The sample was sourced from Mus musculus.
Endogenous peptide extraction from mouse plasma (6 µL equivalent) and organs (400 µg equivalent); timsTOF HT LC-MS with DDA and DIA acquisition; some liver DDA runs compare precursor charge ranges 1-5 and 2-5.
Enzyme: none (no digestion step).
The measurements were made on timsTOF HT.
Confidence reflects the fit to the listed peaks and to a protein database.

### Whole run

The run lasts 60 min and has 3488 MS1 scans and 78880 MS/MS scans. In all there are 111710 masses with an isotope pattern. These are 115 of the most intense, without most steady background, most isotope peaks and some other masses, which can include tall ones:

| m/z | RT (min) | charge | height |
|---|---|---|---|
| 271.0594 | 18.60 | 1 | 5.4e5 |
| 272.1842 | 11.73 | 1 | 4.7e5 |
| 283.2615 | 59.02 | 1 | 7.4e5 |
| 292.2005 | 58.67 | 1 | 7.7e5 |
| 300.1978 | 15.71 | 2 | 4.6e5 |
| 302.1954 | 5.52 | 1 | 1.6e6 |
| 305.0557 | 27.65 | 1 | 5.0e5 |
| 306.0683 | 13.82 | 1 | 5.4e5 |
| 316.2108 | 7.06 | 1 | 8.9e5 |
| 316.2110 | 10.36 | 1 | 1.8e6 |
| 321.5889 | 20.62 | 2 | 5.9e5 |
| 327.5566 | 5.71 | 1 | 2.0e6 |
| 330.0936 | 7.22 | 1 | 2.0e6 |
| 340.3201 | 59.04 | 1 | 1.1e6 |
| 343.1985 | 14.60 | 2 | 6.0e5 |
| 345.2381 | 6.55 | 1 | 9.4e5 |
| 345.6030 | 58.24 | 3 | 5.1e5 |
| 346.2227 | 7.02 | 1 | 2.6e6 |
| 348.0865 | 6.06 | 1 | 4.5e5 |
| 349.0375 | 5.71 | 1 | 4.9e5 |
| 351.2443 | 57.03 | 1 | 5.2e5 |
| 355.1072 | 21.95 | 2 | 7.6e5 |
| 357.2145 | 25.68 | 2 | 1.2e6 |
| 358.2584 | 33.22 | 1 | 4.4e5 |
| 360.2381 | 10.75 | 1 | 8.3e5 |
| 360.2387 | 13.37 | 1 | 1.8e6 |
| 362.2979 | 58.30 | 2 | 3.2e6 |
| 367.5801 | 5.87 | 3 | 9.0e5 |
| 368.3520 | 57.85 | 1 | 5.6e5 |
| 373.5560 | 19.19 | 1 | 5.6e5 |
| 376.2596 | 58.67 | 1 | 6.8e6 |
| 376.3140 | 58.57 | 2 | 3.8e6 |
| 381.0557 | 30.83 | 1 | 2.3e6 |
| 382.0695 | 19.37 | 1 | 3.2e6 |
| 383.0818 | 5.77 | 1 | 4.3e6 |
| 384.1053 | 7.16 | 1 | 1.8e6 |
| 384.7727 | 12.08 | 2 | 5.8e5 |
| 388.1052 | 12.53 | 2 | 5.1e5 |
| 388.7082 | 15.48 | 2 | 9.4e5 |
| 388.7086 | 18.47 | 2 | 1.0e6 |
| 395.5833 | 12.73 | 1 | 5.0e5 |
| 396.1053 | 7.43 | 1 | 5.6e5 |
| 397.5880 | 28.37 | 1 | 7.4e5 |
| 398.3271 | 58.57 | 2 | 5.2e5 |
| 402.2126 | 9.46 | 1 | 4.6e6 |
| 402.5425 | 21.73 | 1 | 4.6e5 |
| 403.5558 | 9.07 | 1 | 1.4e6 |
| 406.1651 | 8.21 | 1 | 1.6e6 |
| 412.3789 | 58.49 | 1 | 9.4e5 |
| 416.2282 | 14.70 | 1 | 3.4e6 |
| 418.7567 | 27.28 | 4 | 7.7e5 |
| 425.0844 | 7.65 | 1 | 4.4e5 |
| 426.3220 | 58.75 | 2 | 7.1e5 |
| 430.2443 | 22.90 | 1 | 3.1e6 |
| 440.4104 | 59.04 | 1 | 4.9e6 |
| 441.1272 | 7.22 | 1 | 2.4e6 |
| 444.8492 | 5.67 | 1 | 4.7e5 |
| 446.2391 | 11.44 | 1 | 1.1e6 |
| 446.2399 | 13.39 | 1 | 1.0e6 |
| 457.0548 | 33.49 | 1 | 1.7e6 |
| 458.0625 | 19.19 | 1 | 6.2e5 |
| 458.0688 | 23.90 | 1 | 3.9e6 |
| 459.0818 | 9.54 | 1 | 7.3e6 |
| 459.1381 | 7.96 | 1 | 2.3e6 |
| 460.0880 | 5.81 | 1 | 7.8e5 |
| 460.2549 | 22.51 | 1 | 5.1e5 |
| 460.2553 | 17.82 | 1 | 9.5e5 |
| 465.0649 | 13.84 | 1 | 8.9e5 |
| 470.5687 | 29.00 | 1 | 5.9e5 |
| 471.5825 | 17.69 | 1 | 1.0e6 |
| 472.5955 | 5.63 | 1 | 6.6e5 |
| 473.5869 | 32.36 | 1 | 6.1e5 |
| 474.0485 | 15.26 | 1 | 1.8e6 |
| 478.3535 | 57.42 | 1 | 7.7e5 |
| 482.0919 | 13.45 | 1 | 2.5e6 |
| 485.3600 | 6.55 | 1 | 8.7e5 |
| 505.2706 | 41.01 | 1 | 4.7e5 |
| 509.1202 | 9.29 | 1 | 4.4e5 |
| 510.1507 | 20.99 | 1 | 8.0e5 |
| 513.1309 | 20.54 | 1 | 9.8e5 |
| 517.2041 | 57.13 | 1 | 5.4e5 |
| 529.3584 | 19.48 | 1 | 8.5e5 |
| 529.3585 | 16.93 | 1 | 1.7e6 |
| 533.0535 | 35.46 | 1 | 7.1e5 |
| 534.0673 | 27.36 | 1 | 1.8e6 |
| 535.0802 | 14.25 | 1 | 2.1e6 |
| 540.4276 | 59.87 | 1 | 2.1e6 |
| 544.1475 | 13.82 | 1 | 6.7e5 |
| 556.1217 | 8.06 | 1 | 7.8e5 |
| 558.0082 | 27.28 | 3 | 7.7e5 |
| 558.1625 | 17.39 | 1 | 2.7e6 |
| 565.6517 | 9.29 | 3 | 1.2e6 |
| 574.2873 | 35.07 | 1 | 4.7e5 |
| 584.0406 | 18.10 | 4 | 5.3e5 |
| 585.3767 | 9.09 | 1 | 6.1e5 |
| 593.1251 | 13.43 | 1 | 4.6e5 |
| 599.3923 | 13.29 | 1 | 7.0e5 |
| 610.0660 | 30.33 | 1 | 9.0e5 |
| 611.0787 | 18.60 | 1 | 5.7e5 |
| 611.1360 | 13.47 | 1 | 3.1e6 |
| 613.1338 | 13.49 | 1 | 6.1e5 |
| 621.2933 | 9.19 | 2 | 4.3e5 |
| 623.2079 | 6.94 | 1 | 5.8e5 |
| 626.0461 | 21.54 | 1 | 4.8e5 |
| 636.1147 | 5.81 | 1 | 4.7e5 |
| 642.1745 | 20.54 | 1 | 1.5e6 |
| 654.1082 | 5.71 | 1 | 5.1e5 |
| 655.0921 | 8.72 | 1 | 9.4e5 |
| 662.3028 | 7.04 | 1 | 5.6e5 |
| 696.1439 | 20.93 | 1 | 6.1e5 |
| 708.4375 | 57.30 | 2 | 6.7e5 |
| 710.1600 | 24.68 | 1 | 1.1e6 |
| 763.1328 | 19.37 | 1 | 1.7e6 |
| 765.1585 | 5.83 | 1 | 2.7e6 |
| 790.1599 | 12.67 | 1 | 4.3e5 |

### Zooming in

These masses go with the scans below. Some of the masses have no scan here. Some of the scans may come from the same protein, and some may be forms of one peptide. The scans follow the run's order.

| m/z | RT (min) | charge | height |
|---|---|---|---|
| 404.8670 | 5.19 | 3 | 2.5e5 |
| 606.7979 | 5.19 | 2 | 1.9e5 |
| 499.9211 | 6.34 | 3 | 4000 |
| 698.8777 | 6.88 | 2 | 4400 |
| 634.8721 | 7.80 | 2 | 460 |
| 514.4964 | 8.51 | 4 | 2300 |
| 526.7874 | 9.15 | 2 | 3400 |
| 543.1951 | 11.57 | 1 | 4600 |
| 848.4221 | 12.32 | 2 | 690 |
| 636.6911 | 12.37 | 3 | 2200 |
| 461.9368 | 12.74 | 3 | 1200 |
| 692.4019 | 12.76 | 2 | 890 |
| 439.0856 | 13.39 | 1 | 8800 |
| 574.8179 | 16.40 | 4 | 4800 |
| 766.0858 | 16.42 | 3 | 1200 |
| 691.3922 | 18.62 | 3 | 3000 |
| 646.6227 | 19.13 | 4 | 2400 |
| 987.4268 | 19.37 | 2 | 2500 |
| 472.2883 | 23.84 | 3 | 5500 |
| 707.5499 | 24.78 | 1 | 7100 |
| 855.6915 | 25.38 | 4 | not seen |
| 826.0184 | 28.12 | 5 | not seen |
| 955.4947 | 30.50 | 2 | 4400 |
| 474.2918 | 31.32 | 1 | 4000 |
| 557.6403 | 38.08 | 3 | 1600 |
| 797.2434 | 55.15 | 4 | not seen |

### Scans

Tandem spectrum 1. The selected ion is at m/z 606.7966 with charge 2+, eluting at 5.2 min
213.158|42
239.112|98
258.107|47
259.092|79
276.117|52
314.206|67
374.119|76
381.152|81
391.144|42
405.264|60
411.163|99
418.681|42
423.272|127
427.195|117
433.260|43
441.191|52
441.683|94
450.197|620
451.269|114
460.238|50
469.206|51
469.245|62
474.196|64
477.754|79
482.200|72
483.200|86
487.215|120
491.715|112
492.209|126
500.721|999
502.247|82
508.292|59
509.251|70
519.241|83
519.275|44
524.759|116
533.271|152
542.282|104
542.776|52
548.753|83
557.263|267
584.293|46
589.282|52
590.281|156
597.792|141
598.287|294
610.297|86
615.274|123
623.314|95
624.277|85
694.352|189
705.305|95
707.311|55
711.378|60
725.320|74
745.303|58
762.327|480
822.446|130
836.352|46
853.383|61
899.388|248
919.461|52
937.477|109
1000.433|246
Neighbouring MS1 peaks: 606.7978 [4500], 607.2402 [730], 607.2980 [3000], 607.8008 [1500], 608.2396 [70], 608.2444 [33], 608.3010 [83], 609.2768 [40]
Peptide: VITHGDAKDQE
Match probability: 90%
Alternatives: -
Fragment ions: {"500.721": "y9^2+", "450.197": "y8^2+", "762.327": "y7", "598.287": "precursor-NH3^2+", "557.263": "y10^2+", "899.388": "y8", "1000.433": "y9", "694.352": "b7", "590.281": "y5", "533.271": "b10^2+", "597.792": "precursor-H2O^2+", "822.446": "b8", "423.272": "a4", "492.209": "y9-NH3^2+", "524.759": "b10-NH3^2+", "451.269": "b4", "491.715": "y9-H2O^2+", "937.477": "b9", "411.163": "int(THGD)", "239.112": "int(TH)", "705.305": "y6", "623.314": "b6", "441.683": "y8-NH3^2+", "519.241": "y4", "548.753": "y10-NH3^2+", "381.152": "int(HGDA)", "259.092": "y2-NH3", "374.119": "y3-NH3", "314.206": "b3", "469.245": "b9^2+", "508.292": "b5", "745.303": "y7-NH3", "919.461": "b9-H2O", "276.117": "y2", "441.191": "y8-H2O^2+", "460.238": "b9-H2O^2+", "258.107": "y2-H2O", "433.260": "b4-H2O", "213.158": "b2", "391.144": "y3"}

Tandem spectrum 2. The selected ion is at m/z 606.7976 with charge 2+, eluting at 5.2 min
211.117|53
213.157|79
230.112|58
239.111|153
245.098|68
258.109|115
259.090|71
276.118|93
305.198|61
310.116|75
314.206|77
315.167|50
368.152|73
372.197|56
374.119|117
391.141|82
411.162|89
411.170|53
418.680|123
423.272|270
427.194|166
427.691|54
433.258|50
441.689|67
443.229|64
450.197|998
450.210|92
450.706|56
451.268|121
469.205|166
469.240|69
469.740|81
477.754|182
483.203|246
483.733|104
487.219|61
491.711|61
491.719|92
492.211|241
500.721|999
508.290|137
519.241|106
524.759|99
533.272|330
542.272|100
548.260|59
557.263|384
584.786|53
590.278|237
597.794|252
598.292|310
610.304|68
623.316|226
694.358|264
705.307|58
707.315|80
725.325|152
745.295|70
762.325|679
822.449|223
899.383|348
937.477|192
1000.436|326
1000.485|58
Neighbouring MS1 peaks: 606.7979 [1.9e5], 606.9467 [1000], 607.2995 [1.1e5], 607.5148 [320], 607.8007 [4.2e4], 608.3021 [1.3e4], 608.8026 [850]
Same precursor as scan 1 and at about the same time. The peaks in common include scan 1's y5, y6, y7, y8, y8^2+, y9, y9^2+ and y10^2+.
Peptide: VITHGDAKDQE
Match probability: 90%
Alternatives: -
Fragment ions: {"500.721": "y9^2+", "450.197": "y8^2+", "762.325": "y7", "557.263": "y10^2+", "899.383": "y8", "533.272": "b10^2+", "1000.436": "y9", "598.292": "precursor-NH3^2+", "423.272": "a4", "694.358": "b7", "597.794": "precursor-H2O^2+", "492.211": "y9-NH3^2+", "590.278": "y5", "623.316": "b6", "822.449": "b8", "937.477": "b9", "508.290": "b5", "451.268": "b4", "374.119": "y3-NH3", "258.109": "y2-H2O", "519.241": "y4", "524.759": "b10-NH3^2+", "276.118": "y2", "411.162": "int(THGD)", "391.141": "y3", "469.740": "b9^2+ isotope", "213.157": "b2", "314.206": "b3", "310.116": "int(HGD)", "259.090": "y2-NH3", "745.295": "y7-NH3", "469.240": "b9^2+", "441.689": "y8-NH3^2+", "443.229": "int(AKDQ)", "491.711": "y9-H2O^2+", "548.260": "y10-H2O^2+", "705.307": "y6", "315.167": "int(DAK)", "433.258": "b4-H2O"}

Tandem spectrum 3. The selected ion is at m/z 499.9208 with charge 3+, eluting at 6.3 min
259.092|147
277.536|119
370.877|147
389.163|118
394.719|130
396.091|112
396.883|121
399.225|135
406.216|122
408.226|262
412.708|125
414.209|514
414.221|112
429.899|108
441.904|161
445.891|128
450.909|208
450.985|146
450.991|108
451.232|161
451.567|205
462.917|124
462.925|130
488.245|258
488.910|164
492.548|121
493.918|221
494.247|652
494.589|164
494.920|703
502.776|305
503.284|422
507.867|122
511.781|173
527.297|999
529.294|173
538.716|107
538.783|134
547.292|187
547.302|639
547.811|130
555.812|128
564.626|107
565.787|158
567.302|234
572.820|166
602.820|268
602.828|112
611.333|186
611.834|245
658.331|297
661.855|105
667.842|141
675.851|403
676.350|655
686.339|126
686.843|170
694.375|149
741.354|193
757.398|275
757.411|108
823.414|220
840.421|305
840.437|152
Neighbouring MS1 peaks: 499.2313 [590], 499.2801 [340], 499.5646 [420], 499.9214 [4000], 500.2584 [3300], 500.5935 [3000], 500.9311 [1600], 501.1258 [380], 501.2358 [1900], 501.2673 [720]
Peptide: REQIMVKHAQEE
Match probability: 99%
Alternatives: -
Fragment ions: {"527.297": "b4", "676.350": "b11^2+ isotope", "494.247": "precursor-NH3^3+", "547.302": "b9^2+", "414.209": "b3", "675.851": "b11^2+", "502.776": "b8-H2O^2+", "840.421": "y7", "658.331": "b5", "757.398": "b6", "602.820": "b10-NH3^2+", "611.834": "b10^2+ isotope", "493.918": "precursor-H2O^3+", "741.354": "y6", "611.333": "b10^2+", "511.781": "b8^2+", "259.092": "y2-H2O", "538.783": "b9-NH3^2+"}

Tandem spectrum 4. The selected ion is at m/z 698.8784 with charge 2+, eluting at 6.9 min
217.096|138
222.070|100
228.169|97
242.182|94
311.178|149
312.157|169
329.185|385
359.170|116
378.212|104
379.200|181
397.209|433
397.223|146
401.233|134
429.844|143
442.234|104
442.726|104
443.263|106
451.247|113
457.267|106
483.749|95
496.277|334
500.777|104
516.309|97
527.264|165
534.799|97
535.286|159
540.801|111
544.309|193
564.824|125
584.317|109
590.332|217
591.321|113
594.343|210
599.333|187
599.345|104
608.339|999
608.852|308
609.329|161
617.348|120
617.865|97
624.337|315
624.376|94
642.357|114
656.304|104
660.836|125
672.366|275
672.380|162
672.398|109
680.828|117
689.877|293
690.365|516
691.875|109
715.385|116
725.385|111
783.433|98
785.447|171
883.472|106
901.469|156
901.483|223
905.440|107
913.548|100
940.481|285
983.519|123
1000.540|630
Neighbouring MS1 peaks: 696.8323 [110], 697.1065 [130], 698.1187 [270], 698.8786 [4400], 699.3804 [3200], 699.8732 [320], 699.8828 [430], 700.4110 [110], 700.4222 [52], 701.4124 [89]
Peptide: SQIKSQTQVKSY
Match probability: 99%
Alternatives: -
Fragment ions: {"608.339": "b11^2+", "1000.540": "b9", "690.365": "precursor-NH3^2+", "397.209": "y3", "329.185": "b3", "496.277": "y4", "624.337": "y5", "689.877": "precursor-H2O^2+", "940.481": "y8", "672.366": "b6", "544.309": "b5", "599.333": "b11-H2O^2+", "379.200": "y3-H2O", "312.157": "b3-NH3", "901.469": "b8", "564.824": "b10^2+", "983.519": "b9-NH3", "451.247": "b8^2+", "725.385": "y6", "443.263": "int(QVKS)", "883.472": "b8-H2O", "378.212": "b7-H2O^2+", "442.234": "b8-H2O^2+", "442.726": "b8-NH3^2+", "500.777": "b9^2+"}

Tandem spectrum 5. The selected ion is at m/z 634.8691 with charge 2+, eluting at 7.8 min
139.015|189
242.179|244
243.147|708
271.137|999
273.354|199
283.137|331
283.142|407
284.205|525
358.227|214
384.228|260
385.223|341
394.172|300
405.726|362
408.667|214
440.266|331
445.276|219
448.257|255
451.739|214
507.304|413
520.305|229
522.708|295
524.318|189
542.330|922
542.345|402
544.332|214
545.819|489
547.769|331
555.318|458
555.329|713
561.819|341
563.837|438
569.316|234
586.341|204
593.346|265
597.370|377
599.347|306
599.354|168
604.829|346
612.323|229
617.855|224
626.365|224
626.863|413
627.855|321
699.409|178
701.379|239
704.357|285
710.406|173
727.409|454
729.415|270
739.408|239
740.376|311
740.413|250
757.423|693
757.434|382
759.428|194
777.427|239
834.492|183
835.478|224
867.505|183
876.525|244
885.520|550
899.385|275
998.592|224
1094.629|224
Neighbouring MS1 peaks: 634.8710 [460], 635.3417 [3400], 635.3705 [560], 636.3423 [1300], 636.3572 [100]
Peptide: AAQLKSQPGQLK
Match probability: 99%
Alternatives: -
Fragment ions: {"271.137": "b3", "542.330": "y5", "243.147": "a3", "757.423": "y7", "885.520": "y8", "555.318": "y10-NH3^2+", "727.409": "b7", "563.837": "y10^2+", "283.142": "int(QPG)", "561.819": "b11^2+", "384.228": "b4", "739.408": "y7-H2O", "626.365": "precursor-NH3^2+", "998.592": "y9", "445.276": "y4", "867.505": "y8-H2O", "599.354": "b6"}

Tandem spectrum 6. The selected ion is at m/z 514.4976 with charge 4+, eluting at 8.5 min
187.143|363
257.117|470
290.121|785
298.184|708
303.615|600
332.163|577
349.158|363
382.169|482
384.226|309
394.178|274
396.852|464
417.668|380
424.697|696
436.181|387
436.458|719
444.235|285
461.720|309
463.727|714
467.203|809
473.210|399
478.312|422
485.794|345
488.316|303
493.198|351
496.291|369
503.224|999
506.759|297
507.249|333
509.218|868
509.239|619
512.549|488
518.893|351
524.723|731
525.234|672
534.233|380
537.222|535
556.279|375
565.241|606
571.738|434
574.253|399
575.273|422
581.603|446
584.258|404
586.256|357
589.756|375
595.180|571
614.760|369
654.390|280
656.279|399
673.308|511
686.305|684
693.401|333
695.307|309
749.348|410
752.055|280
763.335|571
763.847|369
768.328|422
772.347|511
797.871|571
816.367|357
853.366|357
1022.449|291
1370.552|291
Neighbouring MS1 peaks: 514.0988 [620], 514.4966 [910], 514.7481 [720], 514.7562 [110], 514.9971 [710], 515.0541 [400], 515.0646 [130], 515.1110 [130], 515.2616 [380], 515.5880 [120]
Peptide: TIHSDHEGGNVSAHTSHLVG
Match probability: 60%
Alternatives: -
Fragment ions: {"524.723": "b10^2+", "763.335": "b15-H2O^2+", "673.308": "b6-H2O", "772.347": "b15^2+", "574.253": "b11^2+", "763.847": "b15-NH3^2+", "187.143": "a2"}

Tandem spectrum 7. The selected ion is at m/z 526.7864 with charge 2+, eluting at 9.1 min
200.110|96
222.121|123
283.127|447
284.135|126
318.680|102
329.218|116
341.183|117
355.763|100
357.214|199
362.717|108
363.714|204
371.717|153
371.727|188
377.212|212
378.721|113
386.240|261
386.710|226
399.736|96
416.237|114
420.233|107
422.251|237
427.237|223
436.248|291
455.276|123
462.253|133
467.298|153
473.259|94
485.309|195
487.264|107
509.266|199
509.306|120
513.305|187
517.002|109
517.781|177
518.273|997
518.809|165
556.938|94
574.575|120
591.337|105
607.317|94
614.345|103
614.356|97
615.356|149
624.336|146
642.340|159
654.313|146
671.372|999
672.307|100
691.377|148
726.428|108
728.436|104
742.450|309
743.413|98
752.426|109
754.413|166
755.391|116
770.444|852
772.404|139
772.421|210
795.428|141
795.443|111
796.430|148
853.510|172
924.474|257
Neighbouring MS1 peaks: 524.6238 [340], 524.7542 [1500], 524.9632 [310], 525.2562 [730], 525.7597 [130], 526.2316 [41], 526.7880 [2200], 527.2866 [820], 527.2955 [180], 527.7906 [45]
Peptide: KEKVGEVTY
Match probability: 99%
Alternatives: -
Fragment ions: {"671.372": "b6", "518.273": "precursor-NH3^2+", "770.444": "b7", "283.127": "y2", "742.450": "a7", "436.248": "b8^2+", "386.240": "b3", "924.474": "y8", "427.237": "b8-H2O^2+", "377.212": "b7-NH3^2+", "357.214": "int(EKV)", "485.309": "b4", "517.781": "precursor-H2O^2+", "467.298": "b4-H2O", "795.428": "y7", "752.426": "b7-H2O"}

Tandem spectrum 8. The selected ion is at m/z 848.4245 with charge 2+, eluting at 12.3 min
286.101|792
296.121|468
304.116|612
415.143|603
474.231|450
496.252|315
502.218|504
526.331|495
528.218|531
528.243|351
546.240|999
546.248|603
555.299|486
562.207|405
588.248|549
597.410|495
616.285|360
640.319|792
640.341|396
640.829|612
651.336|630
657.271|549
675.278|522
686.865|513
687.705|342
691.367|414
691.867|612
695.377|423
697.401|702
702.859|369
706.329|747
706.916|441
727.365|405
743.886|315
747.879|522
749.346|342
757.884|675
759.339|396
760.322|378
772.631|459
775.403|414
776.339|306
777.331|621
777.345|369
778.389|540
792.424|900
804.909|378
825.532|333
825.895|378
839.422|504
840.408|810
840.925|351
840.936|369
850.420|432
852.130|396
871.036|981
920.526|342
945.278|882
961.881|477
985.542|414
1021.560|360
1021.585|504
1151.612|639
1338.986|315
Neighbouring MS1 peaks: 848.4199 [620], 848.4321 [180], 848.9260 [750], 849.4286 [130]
Peptide: SSEIEETKPAKTVNY
Match probability: 99%
Alternatives: -
Fragment ions: {"546.240": "b5", "792.424": "y7", "286.101": "b3-H2O", "757.884": "b14^2+", "651.336": "b12^2+", "304.116": "b3", "691.867": "b13-H2O^2+", "657.271": "b6-H2O", "675.278": "b6", "839.422": "precursor-H2O^2+", "296.121": "y2", "695.377": "y6", "775.403": "y7-NH3", "640.341": "y11^2+", "804.909": "y14^2+", "1021.560": "y9", "528.243": "b10-NH3^2+", "920.526": "y8", "776.339": "b7"}

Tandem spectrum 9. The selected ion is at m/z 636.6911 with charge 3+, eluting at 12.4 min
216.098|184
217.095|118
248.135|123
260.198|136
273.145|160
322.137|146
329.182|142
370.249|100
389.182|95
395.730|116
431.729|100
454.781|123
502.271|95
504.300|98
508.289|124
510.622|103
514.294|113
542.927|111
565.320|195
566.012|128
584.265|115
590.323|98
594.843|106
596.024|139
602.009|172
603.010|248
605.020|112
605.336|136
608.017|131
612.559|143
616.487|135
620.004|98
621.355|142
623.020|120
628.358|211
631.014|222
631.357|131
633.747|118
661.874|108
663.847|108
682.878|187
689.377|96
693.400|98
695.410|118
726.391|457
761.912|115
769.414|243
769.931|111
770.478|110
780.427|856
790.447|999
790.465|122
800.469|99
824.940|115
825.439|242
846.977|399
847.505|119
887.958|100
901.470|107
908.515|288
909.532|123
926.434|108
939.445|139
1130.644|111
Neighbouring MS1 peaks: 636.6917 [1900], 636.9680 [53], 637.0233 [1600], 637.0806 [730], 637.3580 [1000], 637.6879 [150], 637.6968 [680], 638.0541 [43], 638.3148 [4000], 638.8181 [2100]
Relative to scan 4, this peptide measures about 511.31 Da heavier. Shared peaks include scan 4's b3 and b8. Shifted by that mass: scan 4's y3 to 908.515 (y8 here).
Peptide: SQIKSQTQVKSYAAQLK
Match probability: 99%
Alternatives: -
Fragment ions: {"790.447": "y14^2+", "780.427": "y7", "726.391": "y13^2+", "846.977": "y15^2+", "908.515": "y8", "631.014": "precursor-NH3^3+", "682.878": "y12^2+", "216.098": "b2", "329.182": "b3", "260.198": "y2", "824.940": "b15^2+", "901.470": "b8", "504.300": "y9^2+", "693.400": "y6"}

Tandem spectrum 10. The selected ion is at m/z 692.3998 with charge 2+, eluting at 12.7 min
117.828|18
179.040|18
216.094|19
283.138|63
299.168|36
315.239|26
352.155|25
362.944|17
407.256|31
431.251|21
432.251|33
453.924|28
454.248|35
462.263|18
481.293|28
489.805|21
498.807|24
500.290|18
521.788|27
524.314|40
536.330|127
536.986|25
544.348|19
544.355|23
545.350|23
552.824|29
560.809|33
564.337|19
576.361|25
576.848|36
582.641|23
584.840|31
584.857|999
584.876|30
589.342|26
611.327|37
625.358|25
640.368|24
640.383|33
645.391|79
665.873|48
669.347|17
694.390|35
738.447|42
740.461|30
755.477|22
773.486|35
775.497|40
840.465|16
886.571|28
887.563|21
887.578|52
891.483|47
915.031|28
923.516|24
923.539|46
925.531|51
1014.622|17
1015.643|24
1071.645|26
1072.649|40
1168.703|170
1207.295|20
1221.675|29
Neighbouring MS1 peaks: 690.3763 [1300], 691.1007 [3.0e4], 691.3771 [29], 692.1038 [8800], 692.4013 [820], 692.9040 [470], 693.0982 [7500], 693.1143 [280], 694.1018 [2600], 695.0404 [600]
Peptide: SQPGQLKTIGQVK
Match probability: 99%
Alternatives: -
Fragment ions: {"584.857": "y11^2+", "1168.703": "y11", "536.330": "y10^2+", "645.391": "y6", "283.138": "int(QPG)", "773.486": "y7", "560.809": "b11-H2O^2+", "886.571": "y8", "1071.645": "y10", "352.155": "b4-H2O", "640.368": "y12-NH3^2+", "498.807": "y9-H2O^2+", "755.477": "y7-H2O", "216.094": "b2", "544.348": "y5", "1014.622": "y9", "840.465": "b8"}

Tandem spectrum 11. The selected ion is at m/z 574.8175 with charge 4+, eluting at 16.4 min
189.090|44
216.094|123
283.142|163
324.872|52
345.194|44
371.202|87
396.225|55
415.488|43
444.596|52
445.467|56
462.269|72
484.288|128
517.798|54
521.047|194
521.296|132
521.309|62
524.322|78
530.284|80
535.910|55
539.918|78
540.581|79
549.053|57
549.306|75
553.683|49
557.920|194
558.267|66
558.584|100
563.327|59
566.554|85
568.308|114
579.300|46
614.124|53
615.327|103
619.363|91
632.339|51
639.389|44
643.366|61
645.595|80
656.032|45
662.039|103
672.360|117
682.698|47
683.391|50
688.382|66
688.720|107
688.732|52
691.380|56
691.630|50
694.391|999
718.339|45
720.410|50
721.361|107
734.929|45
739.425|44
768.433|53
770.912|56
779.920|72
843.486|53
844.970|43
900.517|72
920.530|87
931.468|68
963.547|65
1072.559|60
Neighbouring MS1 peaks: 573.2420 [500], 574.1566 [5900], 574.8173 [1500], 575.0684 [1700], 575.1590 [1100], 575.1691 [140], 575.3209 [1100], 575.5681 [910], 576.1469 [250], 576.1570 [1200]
Peptide: SQPGQLKTIGQVKSQTMLKSH
Match probability: 90%
Alternatives: -
Fragment ions: {"694.391": "y19^3+", "521.047": "y19^4+", "283.142": "int(QPG)", "521.296": "y19^4+ isotope", "484.288": "y4", "216.094": "b2", "672.360": "y12^2+", "615.327": "y5", "662.039": "y18^3+", "371.202": "y3", "530.284": "y9^2+", "524.322": "int(PGQLK)", "931.468": "y8", "770.912": "y14-NH3^2+", "396.225": "int(PGQL)", "683.391": "b13^2+"}

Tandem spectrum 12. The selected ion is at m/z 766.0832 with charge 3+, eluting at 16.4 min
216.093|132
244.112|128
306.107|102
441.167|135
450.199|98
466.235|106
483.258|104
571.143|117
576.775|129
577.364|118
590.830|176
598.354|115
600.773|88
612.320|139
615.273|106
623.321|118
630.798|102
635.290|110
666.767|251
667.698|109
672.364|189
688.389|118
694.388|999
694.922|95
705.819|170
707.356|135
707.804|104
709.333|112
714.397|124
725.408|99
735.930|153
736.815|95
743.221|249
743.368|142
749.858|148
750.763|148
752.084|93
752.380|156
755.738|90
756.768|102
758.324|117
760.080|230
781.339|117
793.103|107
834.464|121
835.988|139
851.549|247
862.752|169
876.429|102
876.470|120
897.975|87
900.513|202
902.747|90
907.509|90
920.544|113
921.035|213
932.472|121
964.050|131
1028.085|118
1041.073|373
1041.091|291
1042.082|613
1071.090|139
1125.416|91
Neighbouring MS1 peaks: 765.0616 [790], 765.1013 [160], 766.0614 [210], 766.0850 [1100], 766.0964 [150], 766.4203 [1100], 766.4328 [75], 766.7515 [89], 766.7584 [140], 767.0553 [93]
Peptide: SQPGQLKTIGQVKSQTMLKSH
Match probability: 90%
Alternatives: -
Fragment ions: {"694.388": "y19^3+", "1041.073": "y19^2+", "760.080": "precursor-H2O^3+", "672.364": "y12^2+", "1071.090": "b20^2+", "964.050": "y17^2+", "834.464": "y15-H2O^2+", "466.235": "y8^2+", "897.975": "b17-H2O^2+"}

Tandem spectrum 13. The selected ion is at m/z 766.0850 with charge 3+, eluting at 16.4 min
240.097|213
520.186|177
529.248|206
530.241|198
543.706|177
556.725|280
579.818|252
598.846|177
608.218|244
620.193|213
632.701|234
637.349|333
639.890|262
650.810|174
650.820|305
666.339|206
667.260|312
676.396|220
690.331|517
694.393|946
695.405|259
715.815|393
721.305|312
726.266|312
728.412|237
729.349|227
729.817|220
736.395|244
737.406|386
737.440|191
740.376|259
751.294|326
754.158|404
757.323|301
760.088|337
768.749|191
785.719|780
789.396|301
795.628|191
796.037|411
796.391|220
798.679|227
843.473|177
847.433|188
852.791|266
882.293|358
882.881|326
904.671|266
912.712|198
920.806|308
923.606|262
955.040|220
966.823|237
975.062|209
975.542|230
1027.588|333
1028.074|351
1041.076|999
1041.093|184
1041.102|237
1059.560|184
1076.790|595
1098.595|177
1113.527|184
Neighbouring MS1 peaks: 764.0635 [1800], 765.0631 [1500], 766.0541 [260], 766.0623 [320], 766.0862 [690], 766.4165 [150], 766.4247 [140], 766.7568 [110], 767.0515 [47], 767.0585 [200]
Peptide: SQPGQLKTIGQVKSQTMLKSH
Match probability: 90%
Alternatives: -
Fragment ions: {"1041.076": "y19^2+", "694.393": "y19^3+", "760.088": "precursor-H2O^3+", "1027.588": "b19^2+", "579.818": "y10^2+", "955.040": "y17-H2O^2+", "1059.560": "y9", "843.473": "y15^2+"}

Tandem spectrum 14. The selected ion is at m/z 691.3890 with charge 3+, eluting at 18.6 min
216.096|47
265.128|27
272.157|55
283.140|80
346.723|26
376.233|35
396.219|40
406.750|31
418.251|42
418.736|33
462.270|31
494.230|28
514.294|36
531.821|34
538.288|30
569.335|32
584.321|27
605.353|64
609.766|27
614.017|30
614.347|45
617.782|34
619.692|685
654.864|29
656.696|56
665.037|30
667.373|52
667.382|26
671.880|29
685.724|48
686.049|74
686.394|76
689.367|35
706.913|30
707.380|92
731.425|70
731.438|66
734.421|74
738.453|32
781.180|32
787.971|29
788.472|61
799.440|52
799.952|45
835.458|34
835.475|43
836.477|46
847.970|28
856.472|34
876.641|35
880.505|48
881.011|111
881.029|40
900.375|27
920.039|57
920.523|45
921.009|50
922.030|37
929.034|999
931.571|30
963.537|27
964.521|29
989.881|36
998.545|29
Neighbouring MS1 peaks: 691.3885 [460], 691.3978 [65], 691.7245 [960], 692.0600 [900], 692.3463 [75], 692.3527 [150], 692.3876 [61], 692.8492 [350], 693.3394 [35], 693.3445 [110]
Against scan 13, this peptide measures about 224.09 Da lighter. Shifted by that mass, divided by the ion's charge: that scan's y9 to 835.475 (y7 here), y15^2+ to 731.425 (y13^2+ here), y19^2+ to 929.034 (y17^2+ here), y19^3+ to 619.692 (y17^3+ here).
Peptide: SQPGQLKTIGQVKSQTMLK
Match probability: 90%
Alternatives: -
Fragment ions: {"929.034": "y17^2+", "619.692": "y17^3+", "707.380": "y6", "283.140": "int(QPG)", "731.425": "y13^2+", "920.039": "y17-H2O^2+", "880.505": "y16^2+", "685.724": "precursor-NH3^3+", "216.096": "b2", "836.477": "y7 isotope", "920.523": "y17-NH3^2+", "835.475": "y7", "689.367": "y6-H2O", "787.971": "y14^2+", "963.537": "b18^2+", "667.382": "y12^2+"}

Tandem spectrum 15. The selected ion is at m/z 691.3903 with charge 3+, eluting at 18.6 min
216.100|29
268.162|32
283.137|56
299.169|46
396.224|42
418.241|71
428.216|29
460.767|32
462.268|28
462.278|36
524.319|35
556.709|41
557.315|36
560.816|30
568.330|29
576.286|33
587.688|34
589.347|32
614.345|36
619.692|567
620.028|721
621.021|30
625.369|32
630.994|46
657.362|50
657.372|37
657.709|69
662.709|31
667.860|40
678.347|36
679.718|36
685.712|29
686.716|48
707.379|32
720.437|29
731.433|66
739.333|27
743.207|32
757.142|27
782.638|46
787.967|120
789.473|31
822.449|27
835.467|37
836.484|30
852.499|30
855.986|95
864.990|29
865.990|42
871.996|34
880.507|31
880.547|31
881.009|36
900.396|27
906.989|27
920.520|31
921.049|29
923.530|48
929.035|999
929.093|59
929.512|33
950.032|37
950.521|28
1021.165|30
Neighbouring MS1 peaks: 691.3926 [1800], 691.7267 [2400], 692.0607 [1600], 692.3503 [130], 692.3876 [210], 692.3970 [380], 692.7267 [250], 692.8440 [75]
Same precursor as scan 14 and at about the same time. Shared peaks include scan 14's b2, y6, y7, y13^2+, y14^2+, y16^2+, y17^2+ and y17^3+.
Peptide: SQPGQLKTIGQVKSQTMLK
Match probability: 90%
Alternatives: -
Fragment ions: {"929.035": "y17^2+", "620.028": "y17^3+ isotope", "619.692": "y17^3+", "787.967": "y14^2+", "418.241": "y7^2+", "731.433": "y13^2+", "396.224": "int(PGQL)", "835.467": "y7", "881.009": "y16^2+ isotope", "524.319": "int(PGQLK)", "871.996": "y16-NH3^2+", "625.369": "int(PGQLKT)", "707.379": "y6", "920.520": "y17-NH3^2+", "880.507": "y16^2+", "560.816": "b11-H2O^2+", "216.100": "b2", "685.712": "precursor-NH3^3+", "822.449": "b8-H2O", "906.989": "b17^2+"}

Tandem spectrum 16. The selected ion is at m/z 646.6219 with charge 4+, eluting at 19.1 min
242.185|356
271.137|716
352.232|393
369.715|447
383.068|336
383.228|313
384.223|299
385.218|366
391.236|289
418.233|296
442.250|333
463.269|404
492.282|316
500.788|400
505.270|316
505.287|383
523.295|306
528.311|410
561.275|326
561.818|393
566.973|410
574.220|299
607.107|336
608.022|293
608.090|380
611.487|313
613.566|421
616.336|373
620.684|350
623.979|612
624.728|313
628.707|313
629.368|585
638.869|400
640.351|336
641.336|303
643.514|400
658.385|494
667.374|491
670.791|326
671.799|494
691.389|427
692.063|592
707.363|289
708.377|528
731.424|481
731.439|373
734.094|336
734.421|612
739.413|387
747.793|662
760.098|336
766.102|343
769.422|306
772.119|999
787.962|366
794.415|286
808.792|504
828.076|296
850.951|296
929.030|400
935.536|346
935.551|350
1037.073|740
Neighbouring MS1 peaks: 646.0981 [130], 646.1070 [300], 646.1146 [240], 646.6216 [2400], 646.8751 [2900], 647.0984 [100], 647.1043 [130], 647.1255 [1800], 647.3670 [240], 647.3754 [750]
Against scan 15, the neutral mass is about 511.31 Da heavier. Shared peaks include that scan's y6, y7^2+, y13^2+, y14^2+ and y17^2+.
Peptide: AAQLKSQPGQLKTIGQVKSQTMLK
Match probability: 90%
Alternatives: -
Fragment ions: {"271.137": "b3", "658.385": "y12-H2O^2+", "667.374": "y12^2+", "731.424": "y13^2+", "691.389": "y19^3+", "929.030": "y17^2+", "561.818": "b11^2+", "787.962": "y14^2+", "242.185": "y2-H2O", "734.094": "y20^3+", "492.282": "y4", "505.270": "b10^2+", "523.295": "y9-NH3^2+", "384.223": "b4", "418.233": "y7^2+", "391.236": "y3", "707.363": "y6"}

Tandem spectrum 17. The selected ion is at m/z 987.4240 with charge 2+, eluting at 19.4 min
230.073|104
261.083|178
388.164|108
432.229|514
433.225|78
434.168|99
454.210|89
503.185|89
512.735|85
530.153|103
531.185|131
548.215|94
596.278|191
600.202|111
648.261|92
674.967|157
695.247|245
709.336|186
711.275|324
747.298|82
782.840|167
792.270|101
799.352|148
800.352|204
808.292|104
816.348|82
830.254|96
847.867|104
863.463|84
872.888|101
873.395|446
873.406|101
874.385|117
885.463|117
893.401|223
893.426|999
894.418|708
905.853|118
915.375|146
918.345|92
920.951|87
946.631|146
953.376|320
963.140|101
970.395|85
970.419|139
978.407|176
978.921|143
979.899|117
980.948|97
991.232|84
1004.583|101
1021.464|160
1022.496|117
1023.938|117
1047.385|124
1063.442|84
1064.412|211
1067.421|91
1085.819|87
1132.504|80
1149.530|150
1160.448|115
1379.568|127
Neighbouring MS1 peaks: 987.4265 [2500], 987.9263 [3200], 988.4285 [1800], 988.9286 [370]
Peptide: NDFGNYNQQPSNYGPMK
Match probability: 99%
Alternatives: -
Fragment ions: {"893.426": "y8", "432.229": "y4", "711.275": "b6", "953.376": "b8", "1064.412": "b9-NH3", "709.336": "y6", "978.407": "precursor-H2O^2+", "1021.464": "y9", "1149.530": "y10", "799.352": "y14^2+", "978.921": "precursor-NH3^2+", "531.185": "b5-NH3", "1379.568": "b12", "230.073": "b2", "808.292": "b7-NH3", "872.888": "y15^2+", "434.168": "b4", "548.215": "b5", "1063.442": "b9-H2O", "1132.504": "y10-NH3"}

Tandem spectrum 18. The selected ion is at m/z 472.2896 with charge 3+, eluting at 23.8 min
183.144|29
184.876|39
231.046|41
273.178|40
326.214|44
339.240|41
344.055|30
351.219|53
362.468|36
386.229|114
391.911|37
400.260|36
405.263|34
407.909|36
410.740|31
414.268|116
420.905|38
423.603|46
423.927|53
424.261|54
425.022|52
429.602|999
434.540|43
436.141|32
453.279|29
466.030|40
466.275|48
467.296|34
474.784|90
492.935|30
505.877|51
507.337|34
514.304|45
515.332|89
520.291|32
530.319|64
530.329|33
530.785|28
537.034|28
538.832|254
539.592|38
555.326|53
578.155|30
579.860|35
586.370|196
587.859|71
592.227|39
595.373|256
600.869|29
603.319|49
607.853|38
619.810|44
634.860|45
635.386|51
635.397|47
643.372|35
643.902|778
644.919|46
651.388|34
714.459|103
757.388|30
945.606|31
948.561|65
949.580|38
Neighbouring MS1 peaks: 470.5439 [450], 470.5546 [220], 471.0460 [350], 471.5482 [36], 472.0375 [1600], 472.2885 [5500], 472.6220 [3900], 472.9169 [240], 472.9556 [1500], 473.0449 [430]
Peptide: GAPLKSFKARLNL
Match probability: 99%
Alternatives: -
Fragment ions: {"429.602": "y11^3+", "643.902": "y11^2+", "595.373": "y10^2+", "538.832": "y9^2+", "586.370": "y5", "714.459": "y6", "474.784": "y8^2+", "515.332": "y4", "948.561": "y8", "530.319": "y9-NH3^2+", "635.386": "y11-NH3^2+", "466.275": "y8-NH3^2+", "339.240": "int(PLK)", "467.296": "b5", "453.279": "y12^3+"}

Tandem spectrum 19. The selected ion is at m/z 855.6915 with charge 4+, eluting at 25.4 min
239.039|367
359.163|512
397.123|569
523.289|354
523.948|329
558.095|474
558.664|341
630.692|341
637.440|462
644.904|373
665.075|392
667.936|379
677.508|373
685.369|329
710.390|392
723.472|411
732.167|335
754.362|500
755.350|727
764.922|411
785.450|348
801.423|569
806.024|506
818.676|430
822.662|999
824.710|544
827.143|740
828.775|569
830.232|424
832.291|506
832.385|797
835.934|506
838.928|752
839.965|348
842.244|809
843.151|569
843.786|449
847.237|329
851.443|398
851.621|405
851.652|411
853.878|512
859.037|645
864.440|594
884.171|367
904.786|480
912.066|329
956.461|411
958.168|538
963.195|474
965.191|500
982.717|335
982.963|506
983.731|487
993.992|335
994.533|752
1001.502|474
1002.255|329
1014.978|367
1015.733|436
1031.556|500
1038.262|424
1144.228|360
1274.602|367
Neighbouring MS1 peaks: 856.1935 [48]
Peptide: no confident match

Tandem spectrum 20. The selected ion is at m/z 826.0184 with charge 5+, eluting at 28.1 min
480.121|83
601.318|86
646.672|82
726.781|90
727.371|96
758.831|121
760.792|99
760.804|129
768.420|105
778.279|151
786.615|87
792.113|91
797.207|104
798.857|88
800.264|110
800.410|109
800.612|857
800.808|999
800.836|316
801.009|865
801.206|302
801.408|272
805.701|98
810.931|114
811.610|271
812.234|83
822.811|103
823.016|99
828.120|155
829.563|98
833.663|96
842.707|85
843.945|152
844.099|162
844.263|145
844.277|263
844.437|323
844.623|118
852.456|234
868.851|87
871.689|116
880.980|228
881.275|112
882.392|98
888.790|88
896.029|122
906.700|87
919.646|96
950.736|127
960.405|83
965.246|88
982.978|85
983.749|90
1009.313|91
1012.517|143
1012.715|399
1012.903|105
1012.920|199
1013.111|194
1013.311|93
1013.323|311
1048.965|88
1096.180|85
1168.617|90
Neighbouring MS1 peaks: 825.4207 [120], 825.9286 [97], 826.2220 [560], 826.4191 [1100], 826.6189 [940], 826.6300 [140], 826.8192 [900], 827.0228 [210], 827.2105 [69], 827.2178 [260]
Peptide: not identified

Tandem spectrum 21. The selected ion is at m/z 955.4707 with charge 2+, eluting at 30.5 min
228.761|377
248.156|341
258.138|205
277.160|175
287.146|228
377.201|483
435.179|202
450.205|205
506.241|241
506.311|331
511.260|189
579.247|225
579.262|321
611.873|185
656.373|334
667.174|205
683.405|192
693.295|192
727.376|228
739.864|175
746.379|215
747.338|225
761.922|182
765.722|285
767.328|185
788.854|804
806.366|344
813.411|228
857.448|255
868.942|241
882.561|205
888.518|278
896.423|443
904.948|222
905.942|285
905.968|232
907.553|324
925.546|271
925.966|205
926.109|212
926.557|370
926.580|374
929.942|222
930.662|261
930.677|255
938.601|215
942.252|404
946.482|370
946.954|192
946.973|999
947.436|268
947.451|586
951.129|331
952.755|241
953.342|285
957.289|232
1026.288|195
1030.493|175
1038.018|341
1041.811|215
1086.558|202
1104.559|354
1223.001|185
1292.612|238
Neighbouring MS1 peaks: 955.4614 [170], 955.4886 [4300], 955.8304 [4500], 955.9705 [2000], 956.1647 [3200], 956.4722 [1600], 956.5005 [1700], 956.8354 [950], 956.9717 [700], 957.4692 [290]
Peptide: [Acetyl]-MIYENLQNSRIEEKT
Match probability: 99%
Alternatives: -
Fragment ions: {"377.201": "y3", "946.482": "precursor-H2O^2+", "1104.559": "y9", "806.366": "b6", "248.156": "y2", "506.241": "y4", "868.942": "y14^2+", "287.146": "b2", "579.247": "b4", "450.205": "b3", "1086.558": "y9-H2O", "693.295": "b5", "946.954": "precursor-NH3^2+"}

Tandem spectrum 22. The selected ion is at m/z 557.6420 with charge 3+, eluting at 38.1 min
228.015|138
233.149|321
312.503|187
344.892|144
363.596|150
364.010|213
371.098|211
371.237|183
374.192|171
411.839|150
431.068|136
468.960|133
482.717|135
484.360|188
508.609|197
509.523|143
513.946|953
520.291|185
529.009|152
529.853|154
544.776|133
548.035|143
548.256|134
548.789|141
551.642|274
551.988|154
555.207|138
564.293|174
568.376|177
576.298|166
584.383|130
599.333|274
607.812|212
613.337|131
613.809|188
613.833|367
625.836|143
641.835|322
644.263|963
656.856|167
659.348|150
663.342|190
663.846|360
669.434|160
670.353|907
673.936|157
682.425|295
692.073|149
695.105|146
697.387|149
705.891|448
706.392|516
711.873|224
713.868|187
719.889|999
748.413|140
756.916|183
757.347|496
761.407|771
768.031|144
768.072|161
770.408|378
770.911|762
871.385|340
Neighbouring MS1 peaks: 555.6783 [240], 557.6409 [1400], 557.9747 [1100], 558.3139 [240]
Peptide: RNDEELNKLLGGVTI
Match probability: 99%
Alternatives: -
Fragment ions: {"719.889": "b13^2+", "644.263": "b5", "670.353": "b12^2+", "761.407": "b14-H2O^2+", "757.347": "b6", "770.408": "b14^2+", "871.385": "b7", "641.835": "b11^2+", "233.149": "y2", "551.642": "precursor-H2O^3+", "613.337": "b10^2+"}

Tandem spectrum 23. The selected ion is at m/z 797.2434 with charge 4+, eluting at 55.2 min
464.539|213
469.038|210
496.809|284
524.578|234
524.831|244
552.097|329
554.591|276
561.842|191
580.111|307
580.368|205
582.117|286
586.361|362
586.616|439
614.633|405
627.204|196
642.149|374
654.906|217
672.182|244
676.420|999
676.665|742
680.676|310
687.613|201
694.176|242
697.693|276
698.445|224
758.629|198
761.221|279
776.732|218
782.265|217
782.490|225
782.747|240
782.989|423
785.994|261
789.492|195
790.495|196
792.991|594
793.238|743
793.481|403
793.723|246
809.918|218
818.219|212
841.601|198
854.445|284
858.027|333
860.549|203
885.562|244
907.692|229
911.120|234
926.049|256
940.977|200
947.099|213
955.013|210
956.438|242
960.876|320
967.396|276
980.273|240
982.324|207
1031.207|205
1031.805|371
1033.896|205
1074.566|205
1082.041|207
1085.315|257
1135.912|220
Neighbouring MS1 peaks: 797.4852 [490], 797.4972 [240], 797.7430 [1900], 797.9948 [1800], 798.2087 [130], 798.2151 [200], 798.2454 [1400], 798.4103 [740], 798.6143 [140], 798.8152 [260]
Peptide: unidentified

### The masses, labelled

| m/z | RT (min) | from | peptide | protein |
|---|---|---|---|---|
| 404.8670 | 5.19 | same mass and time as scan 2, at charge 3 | VITHGDAKDQE | Myl11 |
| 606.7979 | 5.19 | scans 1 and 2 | VITHGDAKDQE | Myl11 |
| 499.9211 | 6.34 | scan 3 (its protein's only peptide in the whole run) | REQIMVKHAQEE | Dmd (rests on one peptide) |
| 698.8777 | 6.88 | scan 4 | SQIKSQTQVKSY | Svs3a |
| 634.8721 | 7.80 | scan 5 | AAQLKSQPGQLK | Svs3a |
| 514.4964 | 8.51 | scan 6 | TIHSDHEGGNVSAHTSHLVG (uncertain) | Cs, if the peptide is right |
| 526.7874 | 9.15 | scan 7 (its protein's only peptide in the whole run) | KEKVGEVTY | Hnrnpm (rests on one peptide) |
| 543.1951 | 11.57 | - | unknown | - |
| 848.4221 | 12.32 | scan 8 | SSEIEETKPAKTVNY | Ndufa9 |
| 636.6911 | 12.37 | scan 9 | SQIKSQTQVKSYAAQLK | Svs3a |
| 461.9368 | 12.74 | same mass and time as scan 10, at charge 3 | SQPGQLKTIGQVK | Svs3a |
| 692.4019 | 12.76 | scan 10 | SQPGQLKTIGQVK | Svs3a |
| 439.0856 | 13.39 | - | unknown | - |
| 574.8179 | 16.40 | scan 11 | SQPGQLKTIGQVKSQTMLKSH | Svs3a |
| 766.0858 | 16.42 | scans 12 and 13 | SQPGQLKTIGQVKSQTMLKSH | Svs3a |
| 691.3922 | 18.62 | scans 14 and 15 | SQPGQLKTIGQVKSQTMLK | Svs3a |
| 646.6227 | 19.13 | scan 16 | AAQLKSQPGQLKTIGQVKSQTMLK | Svs3a |
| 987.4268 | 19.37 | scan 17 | NDFGNYNQQPSNYGPMK | Hnrnpa2b1 |
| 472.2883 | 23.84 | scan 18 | GAPLKSFKARLNL | Svs3a |
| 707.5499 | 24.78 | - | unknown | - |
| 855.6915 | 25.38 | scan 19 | unknown | - |
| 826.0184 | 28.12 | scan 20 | unknown | - |
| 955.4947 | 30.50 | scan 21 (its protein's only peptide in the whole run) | [Acetyl]-MIYENLQNSRIEEKT | Clec10a (rests on one peptide) |
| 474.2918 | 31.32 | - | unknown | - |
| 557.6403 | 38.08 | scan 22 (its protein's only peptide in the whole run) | RNDEELNKLLGGVTI | H2ac21 (or a close relative) (rests on one peptide) |
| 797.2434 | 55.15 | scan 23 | unknown | - |

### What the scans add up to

- Scans 4, 5, 9, 10, 11, 12, 13, 14, 15, 16 and 18: 8 peptides of Seminal vesicle secretory protein 3A (Svs3a, F2Z472). These scans cover residues 115-165 of its 265 residues.